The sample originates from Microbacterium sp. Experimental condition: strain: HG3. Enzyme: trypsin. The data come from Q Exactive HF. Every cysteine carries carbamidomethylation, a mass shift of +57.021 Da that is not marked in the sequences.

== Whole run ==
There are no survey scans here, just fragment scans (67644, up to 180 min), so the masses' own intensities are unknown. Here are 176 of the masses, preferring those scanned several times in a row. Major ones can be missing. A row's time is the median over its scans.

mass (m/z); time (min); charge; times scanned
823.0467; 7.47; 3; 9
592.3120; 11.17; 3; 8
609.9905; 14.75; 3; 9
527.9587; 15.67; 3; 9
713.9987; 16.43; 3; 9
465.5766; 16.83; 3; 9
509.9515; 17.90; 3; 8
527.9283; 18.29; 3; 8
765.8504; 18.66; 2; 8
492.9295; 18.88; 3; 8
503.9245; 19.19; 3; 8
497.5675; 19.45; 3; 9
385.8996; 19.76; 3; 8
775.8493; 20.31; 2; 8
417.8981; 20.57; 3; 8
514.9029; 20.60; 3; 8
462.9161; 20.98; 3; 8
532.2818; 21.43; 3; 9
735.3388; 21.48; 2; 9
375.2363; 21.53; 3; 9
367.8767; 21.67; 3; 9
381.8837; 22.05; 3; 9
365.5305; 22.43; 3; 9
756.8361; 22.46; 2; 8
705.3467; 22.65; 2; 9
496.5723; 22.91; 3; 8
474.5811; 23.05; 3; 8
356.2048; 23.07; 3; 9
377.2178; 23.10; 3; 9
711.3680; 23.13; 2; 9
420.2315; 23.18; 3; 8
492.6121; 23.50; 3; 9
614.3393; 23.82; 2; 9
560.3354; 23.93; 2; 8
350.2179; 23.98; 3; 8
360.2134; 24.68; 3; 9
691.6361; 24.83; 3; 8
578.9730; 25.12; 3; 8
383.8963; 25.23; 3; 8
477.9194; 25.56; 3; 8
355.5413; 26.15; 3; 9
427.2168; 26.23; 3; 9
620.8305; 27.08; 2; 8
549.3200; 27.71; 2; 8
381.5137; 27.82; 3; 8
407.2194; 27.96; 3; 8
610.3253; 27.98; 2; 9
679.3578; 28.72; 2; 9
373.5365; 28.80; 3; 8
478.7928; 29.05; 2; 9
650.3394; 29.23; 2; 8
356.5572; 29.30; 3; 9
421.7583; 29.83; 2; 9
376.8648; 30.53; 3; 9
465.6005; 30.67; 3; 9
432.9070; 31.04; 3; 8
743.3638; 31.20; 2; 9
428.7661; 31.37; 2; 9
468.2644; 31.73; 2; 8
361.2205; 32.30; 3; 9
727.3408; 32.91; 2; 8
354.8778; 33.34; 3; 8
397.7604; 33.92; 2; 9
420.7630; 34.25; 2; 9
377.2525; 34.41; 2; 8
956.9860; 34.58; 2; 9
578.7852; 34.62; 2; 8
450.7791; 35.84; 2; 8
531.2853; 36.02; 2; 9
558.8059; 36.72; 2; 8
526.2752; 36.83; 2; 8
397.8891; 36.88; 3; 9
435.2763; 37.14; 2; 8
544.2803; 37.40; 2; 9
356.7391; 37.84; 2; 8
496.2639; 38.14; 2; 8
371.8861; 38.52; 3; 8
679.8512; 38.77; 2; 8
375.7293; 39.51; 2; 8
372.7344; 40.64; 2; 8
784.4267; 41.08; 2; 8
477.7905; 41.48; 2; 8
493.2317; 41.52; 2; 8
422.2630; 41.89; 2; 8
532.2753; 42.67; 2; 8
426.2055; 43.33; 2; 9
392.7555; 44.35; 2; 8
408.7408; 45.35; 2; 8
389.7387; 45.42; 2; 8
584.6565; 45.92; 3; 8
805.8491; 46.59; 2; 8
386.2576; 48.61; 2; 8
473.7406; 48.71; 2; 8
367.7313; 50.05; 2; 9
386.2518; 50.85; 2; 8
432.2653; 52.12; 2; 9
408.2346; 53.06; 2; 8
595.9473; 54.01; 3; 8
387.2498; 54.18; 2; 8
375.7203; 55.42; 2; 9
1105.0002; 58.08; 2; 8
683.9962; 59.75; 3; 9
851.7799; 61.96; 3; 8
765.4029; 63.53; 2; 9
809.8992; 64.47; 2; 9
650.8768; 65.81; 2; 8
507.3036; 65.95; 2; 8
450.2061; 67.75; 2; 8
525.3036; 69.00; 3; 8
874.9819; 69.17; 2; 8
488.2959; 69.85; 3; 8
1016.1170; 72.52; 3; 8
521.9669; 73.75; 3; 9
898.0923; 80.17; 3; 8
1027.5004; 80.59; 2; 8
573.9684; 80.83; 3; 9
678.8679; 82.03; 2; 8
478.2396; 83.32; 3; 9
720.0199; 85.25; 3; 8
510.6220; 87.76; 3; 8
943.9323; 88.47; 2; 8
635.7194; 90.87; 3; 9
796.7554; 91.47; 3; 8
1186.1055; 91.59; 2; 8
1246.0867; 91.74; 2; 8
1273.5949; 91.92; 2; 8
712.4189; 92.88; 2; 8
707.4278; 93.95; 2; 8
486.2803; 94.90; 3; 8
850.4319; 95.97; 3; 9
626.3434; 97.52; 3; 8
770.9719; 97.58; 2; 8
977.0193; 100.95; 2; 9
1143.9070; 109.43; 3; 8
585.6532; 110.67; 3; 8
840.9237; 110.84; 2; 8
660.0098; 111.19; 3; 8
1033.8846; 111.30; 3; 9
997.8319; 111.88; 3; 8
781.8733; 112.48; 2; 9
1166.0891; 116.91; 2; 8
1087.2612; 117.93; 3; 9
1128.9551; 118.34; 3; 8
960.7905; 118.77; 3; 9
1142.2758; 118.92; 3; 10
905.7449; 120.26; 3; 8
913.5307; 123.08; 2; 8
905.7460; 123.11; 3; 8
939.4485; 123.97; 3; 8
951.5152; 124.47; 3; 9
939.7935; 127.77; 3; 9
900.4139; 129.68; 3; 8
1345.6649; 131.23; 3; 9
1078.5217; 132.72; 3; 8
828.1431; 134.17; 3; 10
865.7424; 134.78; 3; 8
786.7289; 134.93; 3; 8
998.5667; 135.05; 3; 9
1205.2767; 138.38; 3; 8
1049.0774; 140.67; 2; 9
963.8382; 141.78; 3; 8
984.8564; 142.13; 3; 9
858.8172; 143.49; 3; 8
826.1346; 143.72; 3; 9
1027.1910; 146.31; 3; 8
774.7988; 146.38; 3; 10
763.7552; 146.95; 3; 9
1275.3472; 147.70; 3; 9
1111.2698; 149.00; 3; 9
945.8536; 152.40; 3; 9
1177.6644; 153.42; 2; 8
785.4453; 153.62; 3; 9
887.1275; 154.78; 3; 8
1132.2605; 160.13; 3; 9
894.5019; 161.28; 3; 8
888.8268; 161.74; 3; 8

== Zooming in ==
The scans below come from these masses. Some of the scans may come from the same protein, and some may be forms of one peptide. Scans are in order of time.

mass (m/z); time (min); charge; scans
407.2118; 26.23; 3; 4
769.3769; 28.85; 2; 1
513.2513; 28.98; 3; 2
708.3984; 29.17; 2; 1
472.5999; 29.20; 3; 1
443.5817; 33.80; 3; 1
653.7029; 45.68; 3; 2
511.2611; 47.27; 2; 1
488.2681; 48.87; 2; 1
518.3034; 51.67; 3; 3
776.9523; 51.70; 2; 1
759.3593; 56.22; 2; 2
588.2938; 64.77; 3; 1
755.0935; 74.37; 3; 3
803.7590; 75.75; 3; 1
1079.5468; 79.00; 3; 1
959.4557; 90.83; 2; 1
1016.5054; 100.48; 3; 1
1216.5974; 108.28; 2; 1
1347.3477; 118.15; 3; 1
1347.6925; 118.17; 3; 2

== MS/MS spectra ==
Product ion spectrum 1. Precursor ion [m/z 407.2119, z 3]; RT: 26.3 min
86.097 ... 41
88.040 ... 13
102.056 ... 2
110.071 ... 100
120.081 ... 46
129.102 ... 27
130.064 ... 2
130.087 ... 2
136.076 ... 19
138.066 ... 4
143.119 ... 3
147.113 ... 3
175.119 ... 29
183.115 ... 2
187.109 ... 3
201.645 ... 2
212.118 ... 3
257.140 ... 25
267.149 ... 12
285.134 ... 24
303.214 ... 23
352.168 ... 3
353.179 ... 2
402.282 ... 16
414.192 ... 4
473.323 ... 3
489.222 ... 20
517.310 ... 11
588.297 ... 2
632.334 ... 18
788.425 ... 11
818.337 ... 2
Matched peaks: 88.040 D immonium; 110.071 H immonium; 120.081 F immonium; 175.119 y(1); 201.645 y(3)²⁺; 257.140 a(2); 285.134 b(2); 303.214 y(2); 352.168 b(6)²⁺; 402.282 y(3); 414.192 b(3)-H2O; 489.222 b(4); 517.310 y(4); 588.297 b(5); 632.334 y(5); 788.425 y(7); 818.337 b(7)
Plausible peptides:
1. HFFGVDDVKR (99%)

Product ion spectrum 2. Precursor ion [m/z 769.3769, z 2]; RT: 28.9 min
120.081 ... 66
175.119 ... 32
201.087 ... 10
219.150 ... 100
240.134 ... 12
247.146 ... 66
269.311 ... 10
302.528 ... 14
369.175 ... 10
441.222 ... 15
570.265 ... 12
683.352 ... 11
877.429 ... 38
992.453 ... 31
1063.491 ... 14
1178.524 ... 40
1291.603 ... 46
Matched peaks: 120.081 F immonium; 175.119 y(1); 219.150 a(2); 247.146 b(2); 441.222 y(3); 570.265 y(4); 683.352 y(5); 877.429 y(7); 992.453 y(8); 1063.491 y(9); 1178.524 y(10); 1291.603 y(11)
Plausible peptides:
1. FVIDADGHIEHER (75%)
2. FVLDADGHIEHER (25%)
The sequence fits with Ile and with Leu.

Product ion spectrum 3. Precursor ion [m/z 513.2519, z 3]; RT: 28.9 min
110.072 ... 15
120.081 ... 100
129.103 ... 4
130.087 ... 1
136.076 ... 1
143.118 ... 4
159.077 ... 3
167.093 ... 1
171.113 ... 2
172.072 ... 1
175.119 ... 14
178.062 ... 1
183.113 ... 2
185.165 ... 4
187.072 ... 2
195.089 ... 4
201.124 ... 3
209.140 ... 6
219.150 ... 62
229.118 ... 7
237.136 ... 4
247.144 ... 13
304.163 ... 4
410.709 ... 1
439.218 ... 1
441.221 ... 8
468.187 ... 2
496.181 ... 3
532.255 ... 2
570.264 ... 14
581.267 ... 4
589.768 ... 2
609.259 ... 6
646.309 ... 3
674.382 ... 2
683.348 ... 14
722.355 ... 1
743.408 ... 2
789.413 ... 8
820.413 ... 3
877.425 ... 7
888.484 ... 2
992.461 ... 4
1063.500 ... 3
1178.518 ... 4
Matched peaks: 110.072 H immonium; 120.081 F immonium; 159.077 int. DA-CO; 167.093 int. GH-CO; 175.119 y(1); 187.072 int. DA; 195.089 int. GH; 201.124 int. ID-CO; 219.150 a(2); 229.118 int. ID; 247.144 b(2); 304.163 y(2); 410.709 y(6)²⁺; 439.218 y(7)²⁺; 441.221 y(3); 532.255 y(9)²⁺; 570.264 y(4); 589.768 y(10)²⁺; 646.309 y(11)²⁺; 683.348 y(5); 820.413 y(6); 877.425 y(7); 992.461 y(8); 1063.500 y(9); 1178.518 y(10)
Plausible peptides:
1. FVIDADGHIEHER (75%)
2. FVLDADGHIEHER (25%)
The sequence fits with Ile and with Leu.

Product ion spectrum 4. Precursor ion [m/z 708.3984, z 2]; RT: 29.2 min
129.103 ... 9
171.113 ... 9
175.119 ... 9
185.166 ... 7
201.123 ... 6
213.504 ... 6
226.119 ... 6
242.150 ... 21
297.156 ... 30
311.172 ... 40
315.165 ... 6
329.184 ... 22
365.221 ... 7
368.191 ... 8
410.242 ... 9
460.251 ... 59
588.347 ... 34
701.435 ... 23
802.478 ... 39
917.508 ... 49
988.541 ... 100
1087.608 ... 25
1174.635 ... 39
Matched peaks: 171.113 int. VA; 175.119 y(1); 201.123 int. IS; 242.150 b(3); 311.172 b(4)-H2O; 329.184 b(4); 410.242 b(5)-H2O; 460.251 y(4); 588.347 y(5); 701.435 y(6); 802.478 y(7); 917.508 y(8); 988.541 y(9); 1087.608 y(10); 1174.635 y(11)
Plausible peptides:
1. GAISVADTIKPTSR (99%)

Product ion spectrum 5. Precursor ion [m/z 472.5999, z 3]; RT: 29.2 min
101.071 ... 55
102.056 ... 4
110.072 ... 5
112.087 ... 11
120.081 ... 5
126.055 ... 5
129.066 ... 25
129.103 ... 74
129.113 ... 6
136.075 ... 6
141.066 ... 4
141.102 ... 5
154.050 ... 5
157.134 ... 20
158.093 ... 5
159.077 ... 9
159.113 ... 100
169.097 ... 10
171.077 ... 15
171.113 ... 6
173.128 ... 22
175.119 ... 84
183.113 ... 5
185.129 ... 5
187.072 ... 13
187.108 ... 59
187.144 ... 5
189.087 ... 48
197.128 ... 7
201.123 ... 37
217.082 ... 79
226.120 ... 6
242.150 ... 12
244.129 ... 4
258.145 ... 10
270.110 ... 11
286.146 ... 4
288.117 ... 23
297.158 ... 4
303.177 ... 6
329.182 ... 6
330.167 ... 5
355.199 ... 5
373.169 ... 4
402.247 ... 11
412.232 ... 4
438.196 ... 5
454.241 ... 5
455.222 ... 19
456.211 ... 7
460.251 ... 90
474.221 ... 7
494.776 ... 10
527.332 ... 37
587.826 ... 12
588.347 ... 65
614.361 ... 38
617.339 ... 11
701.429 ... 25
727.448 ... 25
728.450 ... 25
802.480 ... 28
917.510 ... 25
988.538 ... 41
Same neutral mass as scan 4, at another charge and at about the same time. Recurring here: that scan's b(4), y(1), y(4), y(5), y(6), y(7), y(8) and y(9).
Matched peaks: 101.071 a(2); 112.087 R-NH3 immonium; 129.066 b(2); 129.113 R immonium; 158.093 y(1)-NH3; 175.119 y(1); 242.150 b(3); 258.145 int. SVA; 270.110 int. ADT-H2O; 288.117 int. ADT; 329.182 b(4); 330.167 int. DTI; 373.169 int. SVAD; 460.251 y(4); 494.776 y(9)²⁺; 587.826 y(11)²⁺; 588.347 y(5); 701.429 y(6); 802.480 y(7); 917.510 y(8); 988.538 y(9)
Plausible peptides:
1. GAISVADTIKPTSR (99%)

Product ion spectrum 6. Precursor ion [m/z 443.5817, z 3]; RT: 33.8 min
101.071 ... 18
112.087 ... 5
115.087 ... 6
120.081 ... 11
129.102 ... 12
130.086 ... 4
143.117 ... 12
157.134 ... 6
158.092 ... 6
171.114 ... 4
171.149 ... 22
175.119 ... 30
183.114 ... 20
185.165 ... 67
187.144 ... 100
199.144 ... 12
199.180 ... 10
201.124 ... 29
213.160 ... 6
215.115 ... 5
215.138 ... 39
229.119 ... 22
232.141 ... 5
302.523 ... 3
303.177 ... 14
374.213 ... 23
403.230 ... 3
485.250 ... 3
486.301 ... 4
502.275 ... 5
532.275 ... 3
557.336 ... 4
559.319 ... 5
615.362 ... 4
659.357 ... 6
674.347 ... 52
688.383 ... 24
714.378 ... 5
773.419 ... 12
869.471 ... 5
Matched peaks: 101.071 Q immonium; 112.087 R-NH3 immonium; 158.092 y(1)-NH3; 175.119 y(1); 201.124 a(2); 215.115 y(2)-NH3; 229.119 b(2); 232.141 y(2); 303.177 y(3); 374.213 y(4); 485.250 y(5)-NH3; 502.275 y(5); 615.362 y(6); 714.378 b(6); 869.471 y(8)-NH3
Plausible peptides:
1. LDTIRDLQAAGR (99%)

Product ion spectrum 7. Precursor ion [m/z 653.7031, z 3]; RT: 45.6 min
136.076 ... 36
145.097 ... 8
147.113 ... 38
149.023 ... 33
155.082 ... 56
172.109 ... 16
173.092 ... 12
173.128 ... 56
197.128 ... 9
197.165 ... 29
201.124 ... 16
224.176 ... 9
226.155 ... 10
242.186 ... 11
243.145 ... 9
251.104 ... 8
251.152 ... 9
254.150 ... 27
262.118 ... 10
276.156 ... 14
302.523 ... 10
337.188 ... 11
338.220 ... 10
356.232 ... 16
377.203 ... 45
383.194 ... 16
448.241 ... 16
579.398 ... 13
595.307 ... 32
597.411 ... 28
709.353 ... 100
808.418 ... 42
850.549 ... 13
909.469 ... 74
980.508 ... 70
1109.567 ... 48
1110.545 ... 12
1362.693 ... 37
Matched peaks: 145.097 int. AT-CO; 147.113 y(1); 155.082 int. PG; 173.092 int. AT; 173.128 int. TV-CO; 201.124 int. TV; 224.176 b(2)-H2O; 242.186 b(2); 243.145 int. NK; 254.150 int. PGV; 262.118 int. NF; 276.156 y(2); 338.220 b(3)-H2O; 356.232 b(3); 377.203 y(3); 383.194 int. PGVE; 448.241 y(4); 579.398 b(5)-H2O; 595.307 y(5); 597.411 b(5); 709.353 y(6); 808.418 y(7); 850.549 b(8); 909.469 y(8); 980.508 y(9); 1362.693 y(13)
Plausible peptides:
1. KLNKLPGVEATVNFATEK (99%)

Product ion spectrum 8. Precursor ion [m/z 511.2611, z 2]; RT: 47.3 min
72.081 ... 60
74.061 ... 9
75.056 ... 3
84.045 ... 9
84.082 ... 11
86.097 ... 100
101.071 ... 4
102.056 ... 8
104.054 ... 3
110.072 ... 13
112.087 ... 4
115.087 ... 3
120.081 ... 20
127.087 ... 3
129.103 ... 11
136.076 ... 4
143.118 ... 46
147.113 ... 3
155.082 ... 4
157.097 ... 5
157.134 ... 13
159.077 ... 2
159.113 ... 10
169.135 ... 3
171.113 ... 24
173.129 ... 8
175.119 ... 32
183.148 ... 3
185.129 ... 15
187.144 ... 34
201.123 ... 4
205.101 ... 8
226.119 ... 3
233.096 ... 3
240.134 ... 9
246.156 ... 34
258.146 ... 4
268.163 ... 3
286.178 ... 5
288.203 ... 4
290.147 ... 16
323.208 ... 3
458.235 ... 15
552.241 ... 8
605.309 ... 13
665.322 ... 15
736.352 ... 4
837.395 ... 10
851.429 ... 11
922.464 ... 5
Matched peaks: 74.061 T immonium; 86.097 L/I immonium; 104.054 M immonium; 112.087 R-NH3 immonium; 120.081 F immonium; 157.134 a(2); 175.119 y(1); 185.129 b(2); 205.101 int. TM-CO; 233.096 int. TM; 246.156 y(2); 268.163 b(3)-H2O; 286.178 b(3); 458.235 y(4); 605.309 y(5); 736.352 y(6); 837.395 y(7)
Plausible peptides:
1. LATMFPDAR (99%)

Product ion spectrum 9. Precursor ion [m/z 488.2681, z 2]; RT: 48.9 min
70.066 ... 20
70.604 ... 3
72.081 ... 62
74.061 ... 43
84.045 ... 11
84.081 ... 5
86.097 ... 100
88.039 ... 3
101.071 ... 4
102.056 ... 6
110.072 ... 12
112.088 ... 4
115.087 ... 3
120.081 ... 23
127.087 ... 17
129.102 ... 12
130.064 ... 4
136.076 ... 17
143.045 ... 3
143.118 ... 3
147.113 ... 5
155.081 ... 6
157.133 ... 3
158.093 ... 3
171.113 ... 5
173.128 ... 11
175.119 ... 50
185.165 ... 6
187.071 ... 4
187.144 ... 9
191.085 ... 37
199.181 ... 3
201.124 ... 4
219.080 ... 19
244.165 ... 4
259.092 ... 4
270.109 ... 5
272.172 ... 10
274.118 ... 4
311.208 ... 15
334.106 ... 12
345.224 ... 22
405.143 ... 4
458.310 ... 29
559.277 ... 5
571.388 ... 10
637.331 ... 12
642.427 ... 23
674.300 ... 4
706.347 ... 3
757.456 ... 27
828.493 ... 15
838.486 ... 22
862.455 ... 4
Matched peaks: 86.097 L/I immonium; 88.039 D immonium; 112.088 R-NH3 immonium; 143.118 int. LG-CO; 155.081 b(2)-CH4SO; 158.093 y(1)-NH3; 171.113 int. LG; 175.119 y(1); 187.071 int. AD; 191.085 a(2); 219.080 b(2); 270.109 b(3)-CH4SO; 334.106 b(3); 345.224 y(3); 405.143 b(4); 458.310 y(4); 571.388 y(5); 642.427 y(6); 757.456 y(7); 828.493 y(8)
Plausible peptides:
1. M[Oxidation]ADALLGIR (98%)

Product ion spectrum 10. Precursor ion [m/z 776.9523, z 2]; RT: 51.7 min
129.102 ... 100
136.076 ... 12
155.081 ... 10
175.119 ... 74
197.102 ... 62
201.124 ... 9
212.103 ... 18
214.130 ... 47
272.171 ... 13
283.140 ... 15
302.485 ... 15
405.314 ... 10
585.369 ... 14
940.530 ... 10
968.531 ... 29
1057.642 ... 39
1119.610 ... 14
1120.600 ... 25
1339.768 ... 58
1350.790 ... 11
Matched peaks: 136.076 Y immonium; 175.119 y(1); 197.102 b(2)-NH3; 201.124 int. TV; 212.103 int. PN; 214.130 b(2); 283.140 int. PNA; 585.369 y(5); 940.530 a(9); 968.531 b(9); 1057.642 y(9); 1339.768 y(12)
Plausible peptides:
1. GRPNAPYLVPITVR (80%)
2. GRPNAPYLVPLTVR (10%)
The sequence fits with Ile and with Leu.

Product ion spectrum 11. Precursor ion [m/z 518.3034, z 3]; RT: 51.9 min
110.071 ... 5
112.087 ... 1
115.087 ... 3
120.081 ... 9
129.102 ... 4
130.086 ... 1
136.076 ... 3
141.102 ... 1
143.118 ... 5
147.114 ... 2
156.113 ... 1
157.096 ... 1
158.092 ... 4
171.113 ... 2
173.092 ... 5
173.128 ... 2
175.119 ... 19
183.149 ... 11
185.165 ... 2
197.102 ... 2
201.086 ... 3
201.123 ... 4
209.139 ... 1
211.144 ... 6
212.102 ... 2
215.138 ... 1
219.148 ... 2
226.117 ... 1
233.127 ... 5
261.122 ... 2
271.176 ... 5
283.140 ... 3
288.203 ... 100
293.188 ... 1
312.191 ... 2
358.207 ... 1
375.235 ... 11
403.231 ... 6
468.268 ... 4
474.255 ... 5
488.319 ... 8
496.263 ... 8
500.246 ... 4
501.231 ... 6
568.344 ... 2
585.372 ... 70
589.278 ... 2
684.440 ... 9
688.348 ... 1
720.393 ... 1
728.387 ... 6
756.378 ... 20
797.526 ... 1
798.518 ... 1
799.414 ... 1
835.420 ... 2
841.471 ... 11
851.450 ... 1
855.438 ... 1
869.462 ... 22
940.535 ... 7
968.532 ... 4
Matched peaks: 112.087 R-NH3 immonium; 136.076 Y immonium; 158.092 y(1)-NH3; 173.128 int. TV-CO; 175.119 y(1); 183.149 int. PI-CO; 197.102 b(2)-NH3; 201.123 int. TV; 211.144 int. PI; 212.102 int. PN; 215.138 int. IT; 233.127 int. PY-CO; 261.122 int. PY; 283.140 int. PNA; 293.188 y(5)²⁺; 312.191 int. PIT; 358.207 y(3)-NH3; 375.235 y(3); 468.268 a(5); 488.319 y(4); 496.263 b(5); 568.344 y(5)-NH3; 585.372 y(5); 684.440 y(6); 728.387 a(7); 756.378 b(7); 797.526 y(7); 841.471 a(8); 851.450 b(8)-H2O; 869.462 b(8); 940.535 a(9); 968.532 b(9)
Plausible peptides:
1. GRPNAPYLVPITVR (85%)
2. GRPNAPYLVPLTVR (10%)
The sequence fits with Ile and with Leu.

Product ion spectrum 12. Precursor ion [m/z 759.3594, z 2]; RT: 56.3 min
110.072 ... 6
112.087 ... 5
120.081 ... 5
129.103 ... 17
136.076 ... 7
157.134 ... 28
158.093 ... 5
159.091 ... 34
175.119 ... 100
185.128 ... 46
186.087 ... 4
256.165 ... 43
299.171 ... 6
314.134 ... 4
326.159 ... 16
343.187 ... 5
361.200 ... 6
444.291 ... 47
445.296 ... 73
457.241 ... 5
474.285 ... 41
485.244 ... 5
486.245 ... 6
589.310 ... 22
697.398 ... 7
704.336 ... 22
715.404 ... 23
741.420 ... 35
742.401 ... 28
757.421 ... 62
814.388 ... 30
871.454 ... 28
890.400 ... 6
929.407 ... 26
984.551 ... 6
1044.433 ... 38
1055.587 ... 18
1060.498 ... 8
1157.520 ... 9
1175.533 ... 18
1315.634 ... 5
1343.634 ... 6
Matched peaks: 112.087 R-NH3 immonium; 158.093 y(1)-NH3; 159.091 W immonium; 175.119 y(1); 326.159 b(2)-NH3; 343.187 b(2); 361.200 y(2); 474.285 y(3); 589.310 y(4); 704.336 y(5); 814.388 b(7); 890.400 y(7); 929.407 b(8); 1044.433 b(9); 1060.498 y(9); 1157.520 b(10); 1175.533 y(10)
Plausible peptides:
1. WRDAVADDDLWR (99%)

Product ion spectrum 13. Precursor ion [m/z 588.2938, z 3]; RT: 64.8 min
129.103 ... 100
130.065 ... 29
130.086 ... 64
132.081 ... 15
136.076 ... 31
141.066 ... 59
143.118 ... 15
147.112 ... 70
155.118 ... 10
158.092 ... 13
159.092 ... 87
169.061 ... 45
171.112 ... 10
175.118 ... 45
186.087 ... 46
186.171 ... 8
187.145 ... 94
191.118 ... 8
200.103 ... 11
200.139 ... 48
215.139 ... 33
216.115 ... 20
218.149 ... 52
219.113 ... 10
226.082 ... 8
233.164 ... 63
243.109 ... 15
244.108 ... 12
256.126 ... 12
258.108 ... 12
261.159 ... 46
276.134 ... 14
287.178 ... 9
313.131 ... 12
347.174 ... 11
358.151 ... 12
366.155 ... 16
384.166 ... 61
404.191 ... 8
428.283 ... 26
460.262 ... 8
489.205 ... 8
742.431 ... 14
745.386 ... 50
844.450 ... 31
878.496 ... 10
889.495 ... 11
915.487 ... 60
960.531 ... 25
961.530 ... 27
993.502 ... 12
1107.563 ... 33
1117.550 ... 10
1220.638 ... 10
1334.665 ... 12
Matched peaks: 129.103 y(1)-H2O; 130.086 y(1)-NH3; 136.076 Y immonium; 147.112 y(1); 158.092 a(2); 159.092 W immonium; 169.061 b(2)-NH3; 186.087 b(2); 200.139 y(2)-H2O; 218.149 y(2); 226.082 b(3)-NH3; 243.109 b(3); 358.151 int. NGW; 428.283 y(4); 878.496 y(7); 993.502 y(8); 1107.563 y(9); 1220.638 y(10); 1334.665 y(11)
Plausible peptides:
1. ANGWNLNDMRYPLAK (99%)

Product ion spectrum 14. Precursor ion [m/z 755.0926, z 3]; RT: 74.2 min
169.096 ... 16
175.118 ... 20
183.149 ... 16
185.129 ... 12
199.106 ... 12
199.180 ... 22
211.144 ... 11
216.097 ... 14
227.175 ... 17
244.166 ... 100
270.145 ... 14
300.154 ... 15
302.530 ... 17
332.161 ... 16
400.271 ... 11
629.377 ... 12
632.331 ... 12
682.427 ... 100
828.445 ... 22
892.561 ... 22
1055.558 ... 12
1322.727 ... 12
Matched peaks: 183.149 int. PL-CO; 199.180 int. IL-CO; 211.144 int. PL; 216.097 int. SQ; 227.175 int. IL; 244.166 y(2); 300.154 int. IGE; 682.427 b(6); 828.445 y(7); 892.561 b(8)
Plausible peptides:
1. RILIGEPLTSQQVDDQLLPK (90%)

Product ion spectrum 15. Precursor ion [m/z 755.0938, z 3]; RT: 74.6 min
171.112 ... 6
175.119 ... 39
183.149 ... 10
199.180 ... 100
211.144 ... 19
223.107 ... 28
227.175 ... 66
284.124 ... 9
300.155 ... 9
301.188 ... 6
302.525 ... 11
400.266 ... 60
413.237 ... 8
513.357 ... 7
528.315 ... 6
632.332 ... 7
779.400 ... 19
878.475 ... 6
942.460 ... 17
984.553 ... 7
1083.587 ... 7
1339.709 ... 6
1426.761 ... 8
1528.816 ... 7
Matched peaks: 171.112 int. IG; 175.119 y(1); 183.149 int. PL-CO; 199.180 a(2); 211.144 int. PL; 227.175 b(2); 284.124 int. GEP; 300.155 int. IGE; 400.266 y(3); 413.237 int. LIGE; 513.357 y(4); 984.553 y(8); 1426.761 y(12)
Plausible peptides:
1. ILIGEPLTSQQVDDQLLPKR (90%)

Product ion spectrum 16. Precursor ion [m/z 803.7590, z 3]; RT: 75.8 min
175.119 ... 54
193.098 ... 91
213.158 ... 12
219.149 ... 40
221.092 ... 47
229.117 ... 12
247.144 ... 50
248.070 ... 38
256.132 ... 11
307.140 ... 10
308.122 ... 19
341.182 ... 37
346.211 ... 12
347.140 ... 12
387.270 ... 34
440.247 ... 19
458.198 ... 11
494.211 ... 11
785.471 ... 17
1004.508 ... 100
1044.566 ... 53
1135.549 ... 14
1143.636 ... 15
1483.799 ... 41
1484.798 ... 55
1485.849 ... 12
Matched peaks: 175.119 y(1); 193.098 a(2); 213.158 int. VL; 219.149 int. VF-CO; 221.092 b(2); 229.117 int. ID; 247.144 int. VF; 248.070 int. SC; 308.122 b(3); 341.182 int. PDK; 346.211 int. VFV; 347.140 int. SCV; 387.270 y(3); 440.247 int. PDKV; 1044.566 y(9); 1143.636 y(10); 1483.799 y(13); 1484.798 y(13) M+1
Plausible peptides:
1. GYSCVFVLPDKVGEDKIDVLR (90%)

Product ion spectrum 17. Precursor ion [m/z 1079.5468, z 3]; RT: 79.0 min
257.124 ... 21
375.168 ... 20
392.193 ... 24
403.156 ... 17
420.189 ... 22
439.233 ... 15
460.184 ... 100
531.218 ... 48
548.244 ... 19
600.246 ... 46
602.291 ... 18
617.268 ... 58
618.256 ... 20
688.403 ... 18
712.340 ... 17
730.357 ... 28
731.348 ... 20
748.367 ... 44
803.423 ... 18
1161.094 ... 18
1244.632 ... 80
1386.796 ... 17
Matched peaks: 257.124 b(3); 392.193 a(4); 403.156 b(4)-NH3; 420.189 b(4); 460.184 b(5)-NH3; 531.218 b(6)-NH3; 548.244 b(6); 617.268 b(7)-H2O; 618.256 b(7)-NH3; 688.403 y(6); 730.357 b(8)-H2O; 748.367 b(8); 803.423 y(7); 1244.632 y(23)²⁺
Plausible peptides:
1. QAGYGASLPAPPVPDTAEQTIPRDDELASLR isolated at M+1 (60%)

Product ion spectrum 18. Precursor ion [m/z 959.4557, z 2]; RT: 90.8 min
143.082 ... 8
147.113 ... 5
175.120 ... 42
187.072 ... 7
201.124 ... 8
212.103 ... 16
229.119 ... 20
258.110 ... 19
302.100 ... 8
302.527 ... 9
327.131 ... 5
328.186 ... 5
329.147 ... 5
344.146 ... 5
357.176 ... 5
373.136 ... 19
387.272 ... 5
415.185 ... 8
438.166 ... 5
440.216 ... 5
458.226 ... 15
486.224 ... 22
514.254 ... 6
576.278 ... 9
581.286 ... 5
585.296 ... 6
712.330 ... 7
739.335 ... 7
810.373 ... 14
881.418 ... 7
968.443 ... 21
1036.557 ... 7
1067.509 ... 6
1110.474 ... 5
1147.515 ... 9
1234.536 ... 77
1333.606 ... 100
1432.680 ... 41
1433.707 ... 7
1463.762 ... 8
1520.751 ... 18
Matched peaks: none
Plausible peptides: unknown
A peptide near this m/z would explain some peaks: NHMVVMPDADIDAAADAAVSAAYGSAGER (3+), giving 175.120 y(1); 576.278 y(6); 581.286 b(5); 712.330 b(6); 739.335 y(7); 810.373 y(8); 968.443 y(10); 1067.509 y(11); 1110.474 b(10)

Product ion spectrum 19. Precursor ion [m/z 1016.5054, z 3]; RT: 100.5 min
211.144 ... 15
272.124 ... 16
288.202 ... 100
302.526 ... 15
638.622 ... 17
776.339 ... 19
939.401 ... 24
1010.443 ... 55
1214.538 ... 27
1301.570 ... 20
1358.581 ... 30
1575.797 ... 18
Matched peaks: 211.144 int. PL; 288.202 y(2); 776.339 y(6); 939.401 y(7); 1010.443 y(8); 1214.538 y(10); 1301.570 y(11); 1358.581 y(12)
Plausible peptides:
1. LGYPLVVRPSFTMGGLGSGFAYDEEDLR isolated at M+1 (90%)

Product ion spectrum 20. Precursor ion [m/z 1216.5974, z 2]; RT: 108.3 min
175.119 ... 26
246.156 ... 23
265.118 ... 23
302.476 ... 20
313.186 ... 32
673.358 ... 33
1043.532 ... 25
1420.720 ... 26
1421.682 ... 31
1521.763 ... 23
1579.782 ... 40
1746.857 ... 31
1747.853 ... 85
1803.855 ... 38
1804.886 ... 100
Matched peaks: 175.119 y(1); 246.156 y(2); 265.118 b(2); 673.358 y(6); 1043.532 y(10); 1420.720 y(13); 1521.763 y(14); 1746.857 y(17); 1747.853 y(17) M+1; 1803.855 y(18)
Plausible peptides:
1. TYSYLGPAGTFTEAALDQVAEAR isolated at M+1 (90%)

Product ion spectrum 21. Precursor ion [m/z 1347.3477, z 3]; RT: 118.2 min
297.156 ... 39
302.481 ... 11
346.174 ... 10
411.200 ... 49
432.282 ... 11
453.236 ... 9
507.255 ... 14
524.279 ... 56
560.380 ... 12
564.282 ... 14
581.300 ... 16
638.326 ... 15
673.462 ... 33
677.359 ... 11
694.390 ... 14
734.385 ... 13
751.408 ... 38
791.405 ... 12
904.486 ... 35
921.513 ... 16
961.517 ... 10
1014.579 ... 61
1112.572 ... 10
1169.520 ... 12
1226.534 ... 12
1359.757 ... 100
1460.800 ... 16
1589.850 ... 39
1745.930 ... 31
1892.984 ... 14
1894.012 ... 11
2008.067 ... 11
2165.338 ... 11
Matched peaks: 297.156 int. PQA; 346.174 int. TPF; 411.200 int. NPQA; 432.282 y(4); 507.255 b(5)-NH3; 524.279 b(5); 560.380 y(5); 638.326 b(6); 673.462 y(6); 734.385 b(7)-NH3; 751.408 b(7); 791.405 b(8)-NH3; 904.486 b(9)-NH3; 921.513 b(9); 961.517 b(10)-NH3; 1014.579 y(9); 1359.757 y(12); 1460.800 y(13); 1589.850 y(14); 1745.930 y(16); 1892.984 y(17); 2008.067 y(18)
Plausible peptides:
1. INPQANLGIGPPITDGFYYDFGVETPFTPEDIKAITK isolated at M+1 (90%)

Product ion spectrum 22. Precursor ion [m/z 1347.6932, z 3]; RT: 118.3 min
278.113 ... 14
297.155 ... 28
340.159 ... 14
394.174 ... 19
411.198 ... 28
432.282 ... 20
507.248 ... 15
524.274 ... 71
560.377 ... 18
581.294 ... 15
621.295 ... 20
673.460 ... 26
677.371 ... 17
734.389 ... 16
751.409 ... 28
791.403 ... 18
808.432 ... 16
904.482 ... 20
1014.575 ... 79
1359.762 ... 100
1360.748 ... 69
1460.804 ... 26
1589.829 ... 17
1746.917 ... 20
Matched peaks: 297.155 int. PQA; 340.159 int. NPQ; 411.198 int. NPQA; 432.282 y(4); 507.248 b(5)-NH3; 524.274 int. PPITD; 560.377 y(5); 581.294 int. PPITDG; 621.295 b(6)-NH3; 673.460 y(6); 734.389 b(7)-NH3; 751.409 b(7); 791.403 b(8)-NH3; 808.432 b(8); 904.482 b(9)-NH3; 1014.575 y(9); 1359.762 y(12); 1460.804 y(13); 1589.829 y(14)
Plausible peptides:
1. INPQANLGIGPPITDGFYYDFGVETPFTPEDIKAITK isolated at M+2 (90%)

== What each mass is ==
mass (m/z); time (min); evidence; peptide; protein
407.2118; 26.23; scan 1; HFFGVDDVKR; -
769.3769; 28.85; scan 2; FVIDADGHIEHER (I or L uncertain); pheA
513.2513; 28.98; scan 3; FVIDADGHIEHER (I or L uncertain); pheA
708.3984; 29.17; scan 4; GAISVADTIKPTSR; Cation-transporting P-type ATPase B (A0AAD3X007)
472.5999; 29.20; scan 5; GAISVADTIKPTSR; Cation-transporting P-type ATPase B (A0AAD3X007)
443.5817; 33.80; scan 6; LDTIRDLQAAGR; Cation-transporting P-type ATPase B (A0AAD3X007)
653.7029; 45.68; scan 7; KLNKLPGVEATVNFATEK; Cation-transporting P-type ATPase B (A0AAD3X007)
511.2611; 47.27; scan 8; LATMFPDAR; -
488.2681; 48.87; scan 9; M[Oxidation]ADALLGIR; pheA
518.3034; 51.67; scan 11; GRPNAPYLVPITVR; TatD family hydrolase (A0AAJ5SHN1)
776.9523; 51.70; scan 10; GRPNAPYLVPITVR (I or L uncertain); TatD family hydrolase (A0AAJ5SHN1)
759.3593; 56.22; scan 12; WRDAVADDDLWR; -
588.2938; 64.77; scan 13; ANGWNLNDMRYPLAK; -
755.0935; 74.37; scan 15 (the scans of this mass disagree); ILIGEPLTSQQVDDQLLPKR; APC family permease (A0AAJ6APM4)
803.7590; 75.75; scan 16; GYSCVFVLPDKVGEDKIDVLR; -
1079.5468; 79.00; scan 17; QAGYGASLPAPPVPDTAEQTIPRDDELASLR isolated at M+1 (uncertain); Cation-transporting P-type ATPase B (A0AAD3X007), if the peptide is right
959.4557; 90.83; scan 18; unassigned; -
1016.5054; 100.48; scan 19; LGYPLVVRPSFTMGGLGSGFAYDEEDLR isolated at M+1; -
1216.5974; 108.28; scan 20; TYSYLGPAGTFTEAALDQVAEAR isolated at M+1; pheA
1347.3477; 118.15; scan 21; INPQANLGIGPPITDGFYYDFGVETPFTPEDIKAITK isolated at M+1; -
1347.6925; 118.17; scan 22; INPQANLGIGPPITDGFYYDFGVETPFTPEDIKAITK isolated at M+2; -

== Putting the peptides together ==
- Scans 2, 3, 9 and 20: 3 peptides of Prephenate dehydratase (pheA, A0ACD4B4W1, Microbacterium maritypicum). These scans cover residues 6-28 and 244-265 of its 313 residues.
- Scans 4, 5, 6 and 7: 3 peptides of Cation-transporting P-type ATPase B (F6W70_17550, A0AAD3X007, Microbacterium maritypicum). These scans cover residues 25-42, 557-570 and 616-627 of its 759 residues. Scan 17 may belong here too.
- Scans 14 and 15: 2 peptides of APC family permease (PWF71_01970, A0AAJ6APM4, Microbacterium maritypicum). These scans cover residues 27-47 of its 706 residues.